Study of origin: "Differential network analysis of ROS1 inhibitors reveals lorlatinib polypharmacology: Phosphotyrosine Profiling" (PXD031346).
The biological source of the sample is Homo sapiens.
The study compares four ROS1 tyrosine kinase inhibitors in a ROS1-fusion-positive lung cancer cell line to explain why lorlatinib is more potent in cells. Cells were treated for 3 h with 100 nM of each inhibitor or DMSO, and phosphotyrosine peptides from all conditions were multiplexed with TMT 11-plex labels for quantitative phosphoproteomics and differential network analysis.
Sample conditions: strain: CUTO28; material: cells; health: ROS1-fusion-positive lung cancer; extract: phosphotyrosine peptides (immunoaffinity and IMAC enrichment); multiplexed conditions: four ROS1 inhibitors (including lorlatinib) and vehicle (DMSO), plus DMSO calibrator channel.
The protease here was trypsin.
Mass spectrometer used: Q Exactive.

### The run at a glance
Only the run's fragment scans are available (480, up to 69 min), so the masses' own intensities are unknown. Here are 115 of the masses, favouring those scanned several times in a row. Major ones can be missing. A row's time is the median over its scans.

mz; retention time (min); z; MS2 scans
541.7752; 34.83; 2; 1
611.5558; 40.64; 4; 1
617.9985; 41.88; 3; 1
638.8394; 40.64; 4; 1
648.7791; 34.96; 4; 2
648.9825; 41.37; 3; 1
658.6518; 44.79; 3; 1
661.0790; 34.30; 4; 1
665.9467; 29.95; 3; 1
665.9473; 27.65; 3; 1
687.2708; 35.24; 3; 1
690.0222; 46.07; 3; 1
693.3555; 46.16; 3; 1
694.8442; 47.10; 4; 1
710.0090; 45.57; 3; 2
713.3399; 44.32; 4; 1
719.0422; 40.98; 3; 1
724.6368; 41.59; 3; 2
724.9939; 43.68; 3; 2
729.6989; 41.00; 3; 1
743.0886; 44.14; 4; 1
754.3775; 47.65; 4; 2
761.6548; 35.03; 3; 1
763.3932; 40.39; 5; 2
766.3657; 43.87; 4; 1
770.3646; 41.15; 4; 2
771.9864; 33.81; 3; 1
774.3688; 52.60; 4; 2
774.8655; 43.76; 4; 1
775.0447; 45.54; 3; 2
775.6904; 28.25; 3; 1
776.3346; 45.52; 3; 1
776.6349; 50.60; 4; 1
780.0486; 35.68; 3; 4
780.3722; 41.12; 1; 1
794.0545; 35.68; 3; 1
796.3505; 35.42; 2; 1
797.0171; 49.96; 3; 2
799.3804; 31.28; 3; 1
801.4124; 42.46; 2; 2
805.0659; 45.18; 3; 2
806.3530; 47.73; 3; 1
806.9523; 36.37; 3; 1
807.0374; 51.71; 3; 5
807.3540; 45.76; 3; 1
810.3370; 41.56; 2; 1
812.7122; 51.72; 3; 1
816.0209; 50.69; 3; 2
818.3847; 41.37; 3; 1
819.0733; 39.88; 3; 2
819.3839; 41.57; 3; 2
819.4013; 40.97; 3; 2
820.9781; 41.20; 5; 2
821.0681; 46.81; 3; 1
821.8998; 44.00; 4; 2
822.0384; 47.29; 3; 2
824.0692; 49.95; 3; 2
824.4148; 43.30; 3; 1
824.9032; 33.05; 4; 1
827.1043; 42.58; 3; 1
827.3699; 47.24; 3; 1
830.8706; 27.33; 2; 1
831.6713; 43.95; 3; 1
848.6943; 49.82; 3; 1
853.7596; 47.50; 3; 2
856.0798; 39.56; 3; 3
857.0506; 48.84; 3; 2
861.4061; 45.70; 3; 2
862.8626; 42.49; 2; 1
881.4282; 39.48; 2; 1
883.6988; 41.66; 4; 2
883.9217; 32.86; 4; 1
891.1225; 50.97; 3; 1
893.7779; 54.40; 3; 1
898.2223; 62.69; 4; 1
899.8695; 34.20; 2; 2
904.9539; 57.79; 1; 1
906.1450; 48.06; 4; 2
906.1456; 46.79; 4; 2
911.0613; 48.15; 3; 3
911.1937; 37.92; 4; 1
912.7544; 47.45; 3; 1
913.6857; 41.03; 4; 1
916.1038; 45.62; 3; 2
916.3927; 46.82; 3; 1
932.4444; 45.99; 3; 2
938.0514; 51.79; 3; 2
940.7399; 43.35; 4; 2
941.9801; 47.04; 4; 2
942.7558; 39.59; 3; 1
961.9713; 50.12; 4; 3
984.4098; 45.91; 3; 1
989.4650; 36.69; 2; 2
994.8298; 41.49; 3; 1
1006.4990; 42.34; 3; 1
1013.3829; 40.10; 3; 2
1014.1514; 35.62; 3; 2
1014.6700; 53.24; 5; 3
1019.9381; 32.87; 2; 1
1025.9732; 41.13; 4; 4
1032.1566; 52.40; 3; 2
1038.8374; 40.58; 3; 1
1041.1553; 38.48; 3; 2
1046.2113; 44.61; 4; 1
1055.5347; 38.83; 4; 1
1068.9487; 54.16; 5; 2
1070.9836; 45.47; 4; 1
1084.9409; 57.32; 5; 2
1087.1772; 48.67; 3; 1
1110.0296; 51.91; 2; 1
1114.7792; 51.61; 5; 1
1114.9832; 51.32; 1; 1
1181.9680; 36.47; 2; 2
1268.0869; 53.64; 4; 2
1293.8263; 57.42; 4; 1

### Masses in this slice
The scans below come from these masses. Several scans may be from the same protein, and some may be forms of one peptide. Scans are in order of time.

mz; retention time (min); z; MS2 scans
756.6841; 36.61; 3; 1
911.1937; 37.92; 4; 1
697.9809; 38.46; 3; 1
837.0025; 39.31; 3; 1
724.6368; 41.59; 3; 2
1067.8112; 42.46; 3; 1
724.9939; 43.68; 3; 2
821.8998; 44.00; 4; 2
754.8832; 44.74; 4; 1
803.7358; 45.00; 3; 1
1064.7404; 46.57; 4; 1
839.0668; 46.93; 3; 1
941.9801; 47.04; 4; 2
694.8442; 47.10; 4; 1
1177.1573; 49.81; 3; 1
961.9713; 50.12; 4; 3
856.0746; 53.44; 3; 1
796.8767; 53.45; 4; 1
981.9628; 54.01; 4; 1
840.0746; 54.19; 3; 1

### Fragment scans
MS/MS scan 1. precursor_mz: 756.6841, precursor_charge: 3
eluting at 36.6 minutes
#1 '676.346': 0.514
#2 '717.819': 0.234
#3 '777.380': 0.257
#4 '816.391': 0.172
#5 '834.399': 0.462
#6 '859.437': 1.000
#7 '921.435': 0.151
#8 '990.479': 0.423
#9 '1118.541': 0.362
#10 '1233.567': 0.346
Sequence: [TMT6plex]-TGVAGEDMQDNSGTY[Phospho]GK[TMT6plex]
Confidence in the match: probable
Protein: Protein kinase C delta type (PRKCD, Q05655)
Peak identities:
777.38: y4
834.40: y5
921.44: y6
859.44: b7
990.48: b8
1118.54: b9
1233.57: b10
816.39: y5-H2O

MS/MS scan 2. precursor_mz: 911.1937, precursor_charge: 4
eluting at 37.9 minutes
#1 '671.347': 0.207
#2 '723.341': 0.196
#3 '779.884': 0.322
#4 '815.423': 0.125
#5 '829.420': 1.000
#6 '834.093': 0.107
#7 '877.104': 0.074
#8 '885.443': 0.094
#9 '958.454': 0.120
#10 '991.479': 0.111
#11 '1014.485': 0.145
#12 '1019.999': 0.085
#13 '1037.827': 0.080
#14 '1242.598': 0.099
Sequence: [TMT6plex]-EPGRPTPTY[Phospho]HLVPNTSQSQVEEDVSSPPQR
Confidence in the match: uncertain
Alternatives: [TMT6plex]-EPGRPT[Phospho]PTYHLVPNTSQSQVEEDVSSPPQR (outside chance)
Protein: Y+L amino acid transporter 2 (SLC7A6, Q92536), if the peptide is right
Peak identities (first sequence):
671.35: y6
885.44: y8
1014.49: y9
1242.60: y11
723.34: b10^2
779.88: b11^2
829.42: b12^2
1020.00: b16-H2O^2

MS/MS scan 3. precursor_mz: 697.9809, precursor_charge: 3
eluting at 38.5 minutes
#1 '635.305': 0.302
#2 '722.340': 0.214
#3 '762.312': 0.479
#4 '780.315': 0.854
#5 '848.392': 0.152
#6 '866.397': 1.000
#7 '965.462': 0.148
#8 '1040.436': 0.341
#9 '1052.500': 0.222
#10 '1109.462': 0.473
Sequence: [TMT6plex]-GY[Phospho]YSPYSVSGSGSTAGSR
Confidence in the match: favoured
Alternatives: [TMT6plex]-GYY[Phospho]SPYSVSGSGSTAGSR (outside chance)
Protein: Plectin (PLEC, Q15149)
Peak identities (first sequence):
635.31: y7
722.34: y8
866.40: y10
965.46: y11
1052.50: y12
780.32: b4
1040.44: b6
848.39: y10-H2O
762.31: b4-H2O
1109.46: b7-H2O

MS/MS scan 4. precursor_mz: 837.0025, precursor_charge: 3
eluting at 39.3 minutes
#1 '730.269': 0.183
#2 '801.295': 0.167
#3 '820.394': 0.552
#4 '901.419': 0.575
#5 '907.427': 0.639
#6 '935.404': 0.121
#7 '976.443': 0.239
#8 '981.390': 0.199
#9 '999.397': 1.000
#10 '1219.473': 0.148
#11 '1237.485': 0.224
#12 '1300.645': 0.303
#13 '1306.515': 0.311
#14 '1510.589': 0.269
Sequence: [TMT6plex]-TASDTDSSY[Phospho]C[Carbamidomethyl]IPTAGM[Oxidation]S[Phospho]PSR
Confidence in the match: favoured
Alternatives: [TMT6plex]-TASDTDSSY[Phospho]C[Carbamidomethyl]IPTAGM[Oxidation]SPS[Phospho]R (outside chance); [TMT6plex]-TASDTDSS[Phospho]YC[Carbamidomethyl]IPTAGM[Oxidation]S[Phospho]PSR (outside chance)
Protein: GRB2-associated-binding protein 1 (GAB1, Q13480)
Peak identities (first sequence):
730.27: y6
801.30: y7
999.40: y9
820.39: b6
907.43: b7
1237.49: b9
1510.59: b11
901.42: y9-H3PO4
935.40: y9-CH4SO
981.39: y9-H2O
976.44: b8-H2O
1219.47: b9-H2O

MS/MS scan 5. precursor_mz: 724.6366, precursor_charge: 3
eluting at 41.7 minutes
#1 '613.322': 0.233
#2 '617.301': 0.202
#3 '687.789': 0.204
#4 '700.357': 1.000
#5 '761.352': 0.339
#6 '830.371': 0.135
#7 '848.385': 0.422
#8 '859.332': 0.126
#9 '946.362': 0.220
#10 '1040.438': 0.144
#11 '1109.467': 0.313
Sequence: [TMT6plex]-GYYSPY[Phospho]SVSGSGST[Phospho]AGSR
Confidence in the match: outside chance
Alternatives: [TMT6plex]-GYYSPY[Phospho]SVSGSGSTAGS[Phospho]R (outside chance); [TMT6plex]-GYYSPY[Phospho]SVSGSGS[Phospho]TAGSR (outside chance)
Protein: Plectin (PLEC, Q15149), if the peptide is right
Peak identities (first sequence):
859.33: y9
946.36: y10
613.32: b3
700.36: b4
1040.44: b6
617.30: y7-H3PO4
761.35: y9-H3PO4
848.39: y10-H3PO4
687.79: y14-H3PO4^2
1109.47: b7-H2O

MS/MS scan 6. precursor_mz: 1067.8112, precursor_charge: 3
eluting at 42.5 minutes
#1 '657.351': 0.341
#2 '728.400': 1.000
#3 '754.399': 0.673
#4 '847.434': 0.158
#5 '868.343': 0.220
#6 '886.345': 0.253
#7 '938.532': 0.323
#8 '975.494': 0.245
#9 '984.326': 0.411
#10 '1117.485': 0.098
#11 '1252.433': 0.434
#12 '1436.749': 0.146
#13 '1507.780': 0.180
Sequence: [TMT6plex]-GNQGAAPIQNQQAWQQPGNPY[Phospho]SS[Phospho]SQR
Confidence in the match: outside chance
Alternatives: [TMT6plex]-GNQGAAPIQNQQAWQQPGNPY[Phospho]S[Phospho]SSQR (outside chance); [TMT6plex]-GNQGAAPIQNQQAWQQPGNPY[Phospho]SSS[Phospho]QR (outside chance); [TMT6plex]-GNQGAAPIQNQQAWQQPGNPYS[Phospho]S[Phospho]SQR (outside chance)
Protein: Cysteine-rich tail protein 1 (CYSRT1, A8MQ03), if the peptide is right
Peak identities (first sequence):
984.33: y7
1252.43: y10
657.35: b5
728.40: b6
938.53: b8
1436.75: b12
1507.78: b13
886.35: y7-H3PO4

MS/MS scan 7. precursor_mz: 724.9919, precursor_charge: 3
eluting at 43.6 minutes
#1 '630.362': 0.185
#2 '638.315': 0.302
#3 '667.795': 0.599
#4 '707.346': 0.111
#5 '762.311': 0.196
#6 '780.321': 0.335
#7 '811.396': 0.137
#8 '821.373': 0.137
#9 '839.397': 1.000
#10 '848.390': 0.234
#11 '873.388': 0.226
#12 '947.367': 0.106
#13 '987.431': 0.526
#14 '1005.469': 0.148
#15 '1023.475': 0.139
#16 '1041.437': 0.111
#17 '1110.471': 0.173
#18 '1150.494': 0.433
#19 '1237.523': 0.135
Sequence: [TMT6plex]-NYMSNPSYNY[Phospho]EIVNR
Confidence in the match: secure
Protein: Cytoplasmic dynein 1 heavy chain 1 (DYNC1H1, Q14204)
Peak identities:
630.36: y5
873.39: y6
987.43: y7
1150.49: y8
1237.52: y9
667.80: y10^2
638.32: b3
839.40: b5
1023.48: b7
707.35: b4-H2O
821.37: b5-H2O
1005.47: b7-H2O
811.40: a5

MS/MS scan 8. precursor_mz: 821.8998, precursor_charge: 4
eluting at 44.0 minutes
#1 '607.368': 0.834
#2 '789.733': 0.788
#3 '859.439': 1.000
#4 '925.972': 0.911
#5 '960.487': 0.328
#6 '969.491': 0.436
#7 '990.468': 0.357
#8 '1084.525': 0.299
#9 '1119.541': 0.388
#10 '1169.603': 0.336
Sequence: [TMT6plex]-TGVAGEDMQDNSGTY[Phospho]GK[TMT6plex]IWEGSSK[TMT6plex]
Confidence in the match: uncertain
Protein: Protein kinase C delta type (PRKCD, Q05655), if the peptide is right
Peak identities:
607.37: y4
925.97: y12^2
969.49: y13^2
859.44: b7
990.47: b8
960.49: y13-H2O^2

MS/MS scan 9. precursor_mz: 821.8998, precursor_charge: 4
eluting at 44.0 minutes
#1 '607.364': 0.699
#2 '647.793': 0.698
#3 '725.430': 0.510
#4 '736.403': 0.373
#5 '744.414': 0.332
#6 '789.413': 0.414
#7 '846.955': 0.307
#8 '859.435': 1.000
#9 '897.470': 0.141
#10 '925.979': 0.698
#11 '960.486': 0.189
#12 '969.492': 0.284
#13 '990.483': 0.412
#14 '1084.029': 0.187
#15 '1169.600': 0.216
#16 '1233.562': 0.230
Compared with scan 1, the neutral mass is about 1016.54 Da heavier. Recurring here: that scan's b7, b8 and b10.
Sequence: [TMT6plex]-TGVAGEDMQDNSGTY[Phospho]GK[TMT6plex]IWEGSSK[TMT6plex]
Confidence in the match: secure
Protein: Protein kinase C delta type (PRKCD, Q05655)
Peak identities:
607.36: y4
736.40: y5
725.43: y9^2
846.96: y10^2
897.47: y11^2
925.98: y12^2
969.49: y13^2
1084.03: y15^2
744.41: b6
859.44: b7
990.48: b8
1233.56: b10
960.49: y13-H2O^2

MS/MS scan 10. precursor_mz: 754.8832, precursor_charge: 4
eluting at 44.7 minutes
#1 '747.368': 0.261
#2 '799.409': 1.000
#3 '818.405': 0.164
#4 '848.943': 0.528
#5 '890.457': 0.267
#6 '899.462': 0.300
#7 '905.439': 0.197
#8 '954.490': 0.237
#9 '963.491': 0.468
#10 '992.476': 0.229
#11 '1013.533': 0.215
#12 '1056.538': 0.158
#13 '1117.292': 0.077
Sequence: [TMT6plex]-MDK[TMT6plex]NASTFEDVTQVSSAY[Phospho]QK[TMT6plex]
Confidence in the match: probable
Protein: Src substrate cortactin (CTTN, Q14247)
Peak identities:
747.37: y3
818.41: y4
905.44: y5
992.48: y6
799.41: b10^2
848.94: b11^2
899.46: b12^2
963.49: b13^2
1056.54: b15^2
890.46: b12-H2O^2
954.49: b13-H2O^2

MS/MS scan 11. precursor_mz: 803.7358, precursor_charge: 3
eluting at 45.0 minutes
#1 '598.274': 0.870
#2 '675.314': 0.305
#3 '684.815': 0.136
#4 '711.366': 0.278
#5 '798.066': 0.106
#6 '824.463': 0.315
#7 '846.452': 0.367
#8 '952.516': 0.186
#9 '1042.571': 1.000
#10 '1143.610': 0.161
Sequence: [TMT6plex]-HSQELQY[Phospho]ATPVFQEVAPR
Confidence in the match: favoured
Alternatives: [TMT6plex]-HSQELQYAT[Phospho]PVFQEVAPR (outside chance)
Protein: Allergin-1 (MILR1, Q7Z6M3)
Peak identities (first sequence):
846.45: y7
1042.57: y9
1143.61: y10
711.37: b4
952.52: b6
598.27: b7^2
675.31: b9-H2O^2
798.07: precursor-NH3^3

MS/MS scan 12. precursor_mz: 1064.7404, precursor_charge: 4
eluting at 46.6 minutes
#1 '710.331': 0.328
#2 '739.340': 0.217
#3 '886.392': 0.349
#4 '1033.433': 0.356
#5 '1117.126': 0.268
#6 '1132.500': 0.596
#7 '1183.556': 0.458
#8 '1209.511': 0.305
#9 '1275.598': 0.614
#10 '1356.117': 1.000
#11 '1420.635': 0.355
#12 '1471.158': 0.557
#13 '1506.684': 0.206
Sequence: [TMT6plex]-EGLNY[Phospho]M[Oxidation]VLATEC[Carbamidomethyl]GQGEEK[TMT6plex]SEGPLGSQESESC[Carbamidomethyl]GLR
Confidence in the match: uncertain
Protein: Proto-oncogene tyrosine-protein kinase ROS (ROS1, P08922), if the peptide is right
Peak identities:
1209.51: y11
710.33: y13^2
1275.60: y22^2
886.39: b5
1033.43: b6
1132.50: b7

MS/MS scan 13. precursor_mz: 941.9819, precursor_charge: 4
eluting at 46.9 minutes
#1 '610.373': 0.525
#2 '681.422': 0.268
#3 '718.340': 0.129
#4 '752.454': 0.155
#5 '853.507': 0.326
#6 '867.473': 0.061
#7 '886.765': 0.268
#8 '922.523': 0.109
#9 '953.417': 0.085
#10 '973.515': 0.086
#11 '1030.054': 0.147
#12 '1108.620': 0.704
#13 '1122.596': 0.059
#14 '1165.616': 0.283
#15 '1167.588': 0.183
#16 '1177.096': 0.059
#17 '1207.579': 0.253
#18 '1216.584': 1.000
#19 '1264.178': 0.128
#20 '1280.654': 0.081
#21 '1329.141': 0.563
Sequence: [TMT6plex]-TQTPPVSPAPQPTEERLPSSPVY[Phospho]EDAASFK[TMT6plex]
Confidence in the match: probable
Protein: Src substrate cortactin (CTTN, Q14247)
Peak identities:
610.37: y3
681.42: y4
752.45: y5
867.47: y6
718.34: y10^2
1216.58: y19^2
1329.14: y21^2
853.51: b6
1108.62: b9
973.52: b16^2
1030.05: b17^2
1165.62: b20^2
1207.58: y19-H2O^2
922.52: b7-H2O

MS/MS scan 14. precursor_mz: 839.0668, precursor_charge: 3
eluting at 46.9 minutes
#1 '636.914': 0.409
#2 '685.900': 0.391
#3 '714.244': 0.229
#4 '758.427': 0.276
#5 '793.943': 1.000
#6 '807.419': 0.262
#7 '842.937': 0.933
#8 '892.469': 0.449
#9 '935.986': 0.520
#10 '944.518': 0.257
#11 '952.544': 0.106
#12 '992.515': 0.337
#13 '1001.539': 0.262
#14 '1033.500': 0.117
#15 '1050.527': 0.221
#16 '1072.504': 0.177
Sequence: [Acetyl]-GDMANNSVAY[Phospho]SGVK[TMT6plex]NS[Phospho]LK[TMT6plex]
Confidence in the match: favoured
Alternatives: [Acetyl]-GDMANNSVAY[Phospho]S[Phospho]GVK[TMT6plex]NSLK[TMT6plex] (outside chance)
Protein: Plasma membrane calcium-transporting ATPase 1 (ATP2B1, P20020)
Peak identities (first sequence):
685.90: y8^2
807.42: y9^2
842.94: y10^2
892.47: y11^2
935.99: y12^2
636.91: y8-H3PO4^2
758.43: y9-H3PO4^2
793.94: y10-H3PO4^2

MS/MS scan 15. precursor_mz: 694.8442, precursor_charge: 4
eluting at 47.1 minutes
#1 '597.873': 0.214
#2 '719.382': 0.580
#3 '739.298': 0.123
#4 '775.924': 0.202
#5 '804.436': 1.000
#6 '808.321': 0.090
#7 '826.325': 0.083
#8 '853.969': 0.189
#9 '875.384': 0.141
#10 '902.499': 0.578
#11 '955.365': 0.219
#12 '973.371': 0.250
Sequence: [TMT6plex]-S[Phospho]DSASSEPVGIY[Phospho]QGFEK[TMT6plex]K[TMT6plex]
Confidence in the match: uncertain
Alternatives: [TMT6plex]-SDS[Phospho]ASSEPVGIY[Phospho]QGFEK[TMT6plex]K[TMT6plex] (outside chance); [TMT6plex]-SDSAS[Phospho]SEPVGIY[Phospho]QGFEK[TMT6plex]K[TMT6plex] (outside chance)
Protein: Protein kinase C delta type (PRKCD, Q05655)
Peak identities (first sequence):
597.87: y6^2
719.38: y7^2
775.92: y8^2
804.44: y9^2
853.97: y10^2
902.50: y11^2
973.37: b7
826.33: b6-H2O
955.37: b7-H2O

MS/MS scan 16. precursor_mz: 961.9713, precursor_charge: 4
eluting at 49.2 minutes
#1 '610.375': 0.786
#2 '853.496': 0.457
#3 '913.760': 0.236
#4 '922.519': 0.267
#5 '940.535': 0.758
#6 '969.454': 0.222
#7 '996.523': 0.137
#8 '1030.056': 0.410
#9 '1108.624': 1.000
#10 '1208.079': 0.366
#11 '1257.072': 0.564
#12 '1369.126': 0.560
Sequence: [TMT6plex]-TQTPPVSPAPQPTEERLPSS[Phospho]PVY[Phospho]EDAASFK[TMT6plex]
Confidence in the match: uncertain
Alternatives: [TMT6plex]-TQTPPVSPAPQPTEERLPS[Phospho]SPVY[Phospho]EDAASFK[TMT6plex] (outside chance)
Protein: Src substrate cortactin (CTTN, Q14247), if the peptide is right
Peak identities (first sequence):
610.38: y3
996.52: y7
1369.13: y21^2
853.50: b6
940.54: b7
1108.62: b9
1030.06: b17^2
922.52: b7-H2O

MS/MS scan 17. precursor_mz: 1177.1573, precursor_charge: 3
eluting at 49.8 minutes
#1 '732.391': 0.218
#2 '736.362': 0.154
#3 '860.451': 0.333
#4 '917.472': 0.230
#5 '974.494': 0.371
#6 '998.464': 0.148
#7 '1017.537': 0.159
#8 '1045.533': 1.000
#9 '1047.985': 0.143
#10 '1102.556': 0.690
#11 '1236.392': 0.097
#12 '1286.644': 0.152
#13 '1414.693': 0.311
Sequence: [TMT6plex]-FPSGNQGGAGPSQGSGGGTGGSVYTEDNDDDLY[Phospho]G
Confidence in the match: outside chance
Alternatives: [TMT6plex]-FPSGNQGGAGPSQGSGGGTGGSVYT[Phospho]EDNDDDLYG (outside chance); [TMT6plex]-FPSGNQGGAGPSQGSGGGTGGSVY[Phospho]TEDNDDDLYG (outside chance); [TMT6plex]-FPSGNQGGAGPSQGS[Phospho]GGGTGGSVYTEDNDDDLYG (outside chance)
Protein: Transitional endoplasmic reticulum ATPase (VCP, P55072), if the peptide is right
Peak identities (first sequence):
1236.39: y10
732.39: b5
860.45: b6
917.47: b7
974.49: b8
1045.53: b9
1102.56: b10
1286.64: b12
1414.69: b13
1017.54: a9

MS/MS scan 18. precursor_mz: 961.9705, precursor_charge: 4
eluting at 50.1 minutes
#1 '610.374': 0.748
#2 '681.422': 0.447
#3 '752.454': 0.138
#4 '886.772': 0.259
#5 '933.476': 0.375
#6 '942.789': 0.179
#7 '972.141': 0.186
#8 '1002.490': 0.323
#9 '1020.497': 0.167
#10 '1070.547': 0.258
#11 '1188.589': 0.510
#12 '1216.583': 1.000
Sequence: [TMT6plex]-TQT[Phospho]PPVSPAPQPTEERLPSSPVY[Phospho]EDAASFK[TMT6plex]
Confidence in the match: uncertain
Alternatives: [TMT6plex]-T[Phospho]QTPPVSPAPQPTEERLPSSPVY[Phospho]EDAASFK[TMT6plex] (outside chance); [TMT6plex]-TQT[Phospho]PPVSPAPQPTEERLPSS[Phospho]PVYEDAASFK[TMT6plex] (outside chance)
Protein: Src substrate cortactin (CTTN, Q14247), if the peptide is right
Peak identities (first sequence):
610.37: y3
681.42: y4
752.45: y5
1216.58: y19^2
933.48: b6
1020.50: b7
1188.59: b9
1002.49: b7-H2O

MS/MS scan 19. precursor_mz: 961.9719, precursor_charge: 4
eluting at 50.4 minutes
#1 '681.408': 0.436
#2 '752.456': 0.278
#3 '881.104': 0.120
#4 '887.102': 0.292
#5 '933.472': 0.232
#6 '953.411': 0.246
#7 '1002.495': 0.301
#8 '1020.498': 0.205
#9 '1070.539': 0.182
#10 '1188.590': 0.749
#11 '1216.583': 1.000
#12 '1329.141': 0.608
Sequence: [TMT6plex]-TQT[Phospho]PPVSPAPQPTEERLPSSPVY[Phospho]EDAASFK[TMT6plex]
Confidence in the match: uncertain
Alternatives: [TMT6plex]-T[Phospho]QTPPVSPAPQPTEERLPSSPVY[Phospho]EDAASFK[TMT6plex] (outside chance)
Protein: Src substrate cortactin (CTTN, Q14247), if the peptide is right
Peak identities (first sequence):
681.41: y4
752.46: y5
1216.58: y19^2
1329.14: y21^2
933.47: b6
1020.50: b7
1188.59: b9
1002.50: b7-H2O

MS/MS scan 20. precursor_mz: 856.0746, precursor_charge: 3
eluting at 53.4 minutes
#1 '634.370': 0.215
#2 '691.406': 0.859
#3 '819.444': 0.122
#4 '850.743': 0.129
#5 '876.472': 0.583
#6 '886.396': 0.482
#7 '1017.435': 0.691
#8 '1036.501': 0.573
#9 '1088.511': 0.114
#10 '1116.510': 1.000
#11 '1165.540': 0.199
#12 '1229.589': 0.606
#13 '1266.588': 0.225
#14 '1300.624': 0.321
Sequence: [TMT6plex]-EGLNY[Phospho]MVLATEC[Carbamidomethyl]GQGEEK[TMT6plex]
Confidence in the match: secure
Protein: Proto-oncogene tyrosine-protein kinase ROS (ROS1, P08922)
Peak identities:
819.44: y5
876.47: y6
1036.50: y7
1165.54: y8
1266.59: y9
886.40: b5
1017.44: b6
1116.51: b7
1229.59: b8
1300.62: b9
1088.51: a7

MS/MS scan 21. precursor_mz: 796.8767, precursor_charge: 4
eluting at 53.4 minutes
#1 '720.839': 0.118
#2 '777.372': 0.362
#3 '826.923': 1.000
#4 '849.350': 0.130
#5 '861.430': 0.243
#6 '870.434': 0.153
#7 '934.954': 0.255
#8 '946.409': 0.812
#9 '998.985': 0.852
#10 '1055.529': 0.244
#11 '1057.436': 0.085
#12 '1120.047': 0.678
Sequence: [TMT6plex]-LGPGGLDDRY[Phospho]SLVSEQLEPAATSTY[Phospho]R
Confidence in the match: probable
Protein: Plakophilin-3 (PKP3, Q9Y446)
Peak identities:
849.35: y7
946.41: y8
720.84: b11^2
777.37: b12^2
826.92: b13^2
870.43: b14^2
934.95: b15^2
998.99: b16^2
1055.53: b17^2
1120.05: b18^2
1057.44: y9-H2O
861.43: b14-H2O^2

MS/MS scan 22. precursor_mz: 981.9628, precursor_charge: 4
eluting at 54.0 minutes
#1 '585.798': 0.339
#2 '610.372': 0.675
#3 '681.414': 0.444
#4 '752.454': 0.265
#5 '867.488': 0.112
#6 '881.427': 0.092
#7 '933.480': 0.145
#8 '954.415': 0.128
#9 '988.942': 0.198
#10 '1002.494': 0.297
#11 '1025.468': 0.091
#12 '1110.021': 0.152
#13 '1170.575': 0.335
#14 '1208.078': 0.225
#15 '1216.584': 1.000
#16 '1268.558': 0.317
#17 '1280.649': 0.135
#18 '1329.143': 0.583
Sequence: [TMT6plex]-TQT[Phospho]PPVS[Phospho]PAPQPTEERLPSSPVY[Phospho]EDAASFK[TMT6plex]
Confidence in the match: outside chance
Alternatives: [TMT6plex]-T[Phospho]QTPPVS[Phospho]PAPQPTEERLPSSPVY[Phospho]EDAASFK[TMT6plex] (outside chance); [TMT6plex]-T[Phospho]QT[Phospho]PPVSPAPQPTEERLPSSPVY[Phospho]EDAASFK[TMT6plex] (outside chance)
Protein: Src substrate cortactin (CTTN, Q14247), if the peptide is right
Peak identities (first sequence):
610.37: y3
681.41: y4
752.45: y5
867.49: y6
1216.58: y19^2
1329.14: y21^2
933.48: b6
1268.56: b9
1110.02: b17^2
1208.08: y19-NH3^2
1002.49: b7-H3PO4
1170.58: b9-H3PO4

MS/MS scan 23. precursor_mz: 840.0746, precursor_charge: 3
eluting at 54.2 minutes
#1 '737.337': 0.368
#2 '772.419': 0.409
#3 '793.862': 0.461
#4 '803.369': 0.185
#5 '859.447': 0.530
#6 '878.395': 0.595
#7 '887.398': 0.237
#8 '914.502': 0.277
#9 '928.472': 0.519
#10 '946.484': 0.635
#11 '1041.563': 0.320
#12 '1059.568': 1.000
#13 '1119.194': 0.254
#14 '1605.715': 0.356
Sequence: [TMT6plex]-VSAGNGGSSLSY[Phospho]TNPAVAATSANL
Confidence in the match: uncertain
Alternatives: [TMT6plex]-VSAGNGGSSLSYT[Phospho]NPAVAATSANL (outside chance)
Protein: Mucin-1 (MUC1, P15941), if the peptide is right
Peak identities (first sequence):
914.50: y10
772.42: b7
859.45: b8
946.48: b9
1059.57: b10
928.47: b9-H2O
1041.56: b10-H2O

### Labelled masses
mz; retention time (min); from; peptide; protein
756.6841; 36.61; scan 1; [TMT6plex]-TGVAGEDMQDNSGTY[Phospho]GK[TMT6plex]; PRKCD
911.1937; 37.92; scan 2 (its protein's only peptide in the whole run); [TMT6plex]-EPGRPTPTY[Phospho]HLVPNTSQSQVEEDVSSPPQR (only a guess); SLC7A6, if the peptide is right (rests on one peptide)
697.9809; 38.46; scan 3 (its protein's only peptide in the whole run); [TMT6plex]-GY[Phospho]YSPYSVSGSGSTAGSR (site uncertain); PLEC (rests on one peptide)
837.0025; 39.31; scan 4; [TMT6plex]-TASDTDSSY[Phospho]C[Carbamidomethyl]IPTAGM[Oxidation]S[Phospho]PSR (site uncertain); GAB1
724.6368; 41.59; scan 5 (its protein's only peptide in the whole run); [TMT6plex]-GYYSPY[Phospho]SVSGSGST[Phospho]AGSR (only a guess); PLEC, if the peptide is right (rests on one peptide)
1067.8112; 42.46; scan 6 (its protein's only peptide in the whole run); [TMT6plex]-GNQGAAPIQNQQAWQQPGNPY[Phospho]SS[Phospho]SQR (only a guess); CYSRT1, if the peptide is right (rests on one peptide)
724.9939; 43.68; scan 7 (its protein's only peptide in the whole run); [TMT6plex]-NYMSNPSYNY[Phospho]EIVNR; DYNC1H1 (rests on one peptide)
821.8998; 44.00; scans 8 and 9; [TMT6plex]-TGVAGEDMQDNSGTY[Phospho]GK[TMT6plex]IWEGSSK[TMT6plex]; PRKCD
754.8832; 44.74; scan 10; [TMT6plex]-MDK[TMT6plex]NASTFEDVTQVSSAY[Phospho]QK[TMT6plex]; CTTN
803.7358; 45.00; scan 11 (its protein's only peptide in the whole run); [TMT6plex]-HSQELQY[Phospho]ATPVFQEVAPR (site uncertain); MILR1 (rests on one peptide)
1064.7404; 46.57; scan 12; [TMT6plex]-EGLNY[Phospho]M[Oxidation]VLATEC[Carbamidomethyl]GQGEEK[TMT6plex]SEGPLGSQESESC[Carbamidomethyl]GLR (uncertain); ROS1, if the peptide is right
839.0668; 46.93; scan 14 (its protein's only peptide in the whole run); [Acetyl]-GDMANNSVAY[Phospho]SGVK[TMT6plex]NS[Phospho]LK[TMT6plex] (site uncertain); ATP2B1 (rests on one peptide)
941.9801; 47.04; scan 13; [TMT6plex]-TQTPPVSPAPQPTEERLPSSPVY[Phospho]EDAASFK[TMT6plex]; CTTN
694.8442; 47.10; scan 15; [TMT6plex]-S[Phospho]DSASSEPVGIY[Phospho]QGFEK[TMT6plex]K[TMT6plex] (site uncertain); PRKCD
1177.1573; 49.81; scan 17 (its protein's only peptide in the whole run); [TMT6plex]-FPSGNQGGAGPSQGSGGGTGGSVYTEDNDDDLY[Phospho]G (only a guess); VCP, if the peptide is right (rests on one peptide)
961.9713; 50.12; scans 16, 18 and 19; [TMT6plex]-TQT[Phospho]PPVSPAPQPTEERLPSSPVY[Phospho]EDAASFK[TMT6plex] (only a guess); CTTN, if the peptide is right
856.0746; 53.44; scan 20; [TMT6plex]-EGLNY[Phospho]MVLATEC[Carbamidomethyl]GQGEEK[TMT6plex]; ROS1
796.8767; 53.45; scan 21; [TMT6plex]-LGPGGLDDRY[Phospho]SLVSEQLEPAATSTY[Phospho]R; PKP3
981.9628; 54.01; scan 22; [TMT6plex]-TQT[Phospho]PPVS[Phospho]PAPQPTEERLPSSPVY[Phospho]EDAASFK[TMT6plex] (only a guess); CTTN, if the peptide is right
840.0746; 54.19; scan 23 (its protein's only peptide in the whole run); [TMT6plex]-VSAGNGGSSLSY[Phospho]TNPAVAATSANL (uncertain); MUC1, if the peptide is right (rests on one peptide)

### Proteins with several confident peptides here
- Scans 1, 9 and 15: 3 peptides of Protein kinase C delta type (PRKCD, Q05655). These scans cover residues 302-343 of its 676 residues. Scan 8 may belong here too.
- Scans 10 and 13: 2 peptides of Src substrate cortactin (CTTN, Q14247). These scans cover residues 317-336 and 399-428 of its 550 residues. Scans 16, 18, 19 and 22 may belong here too.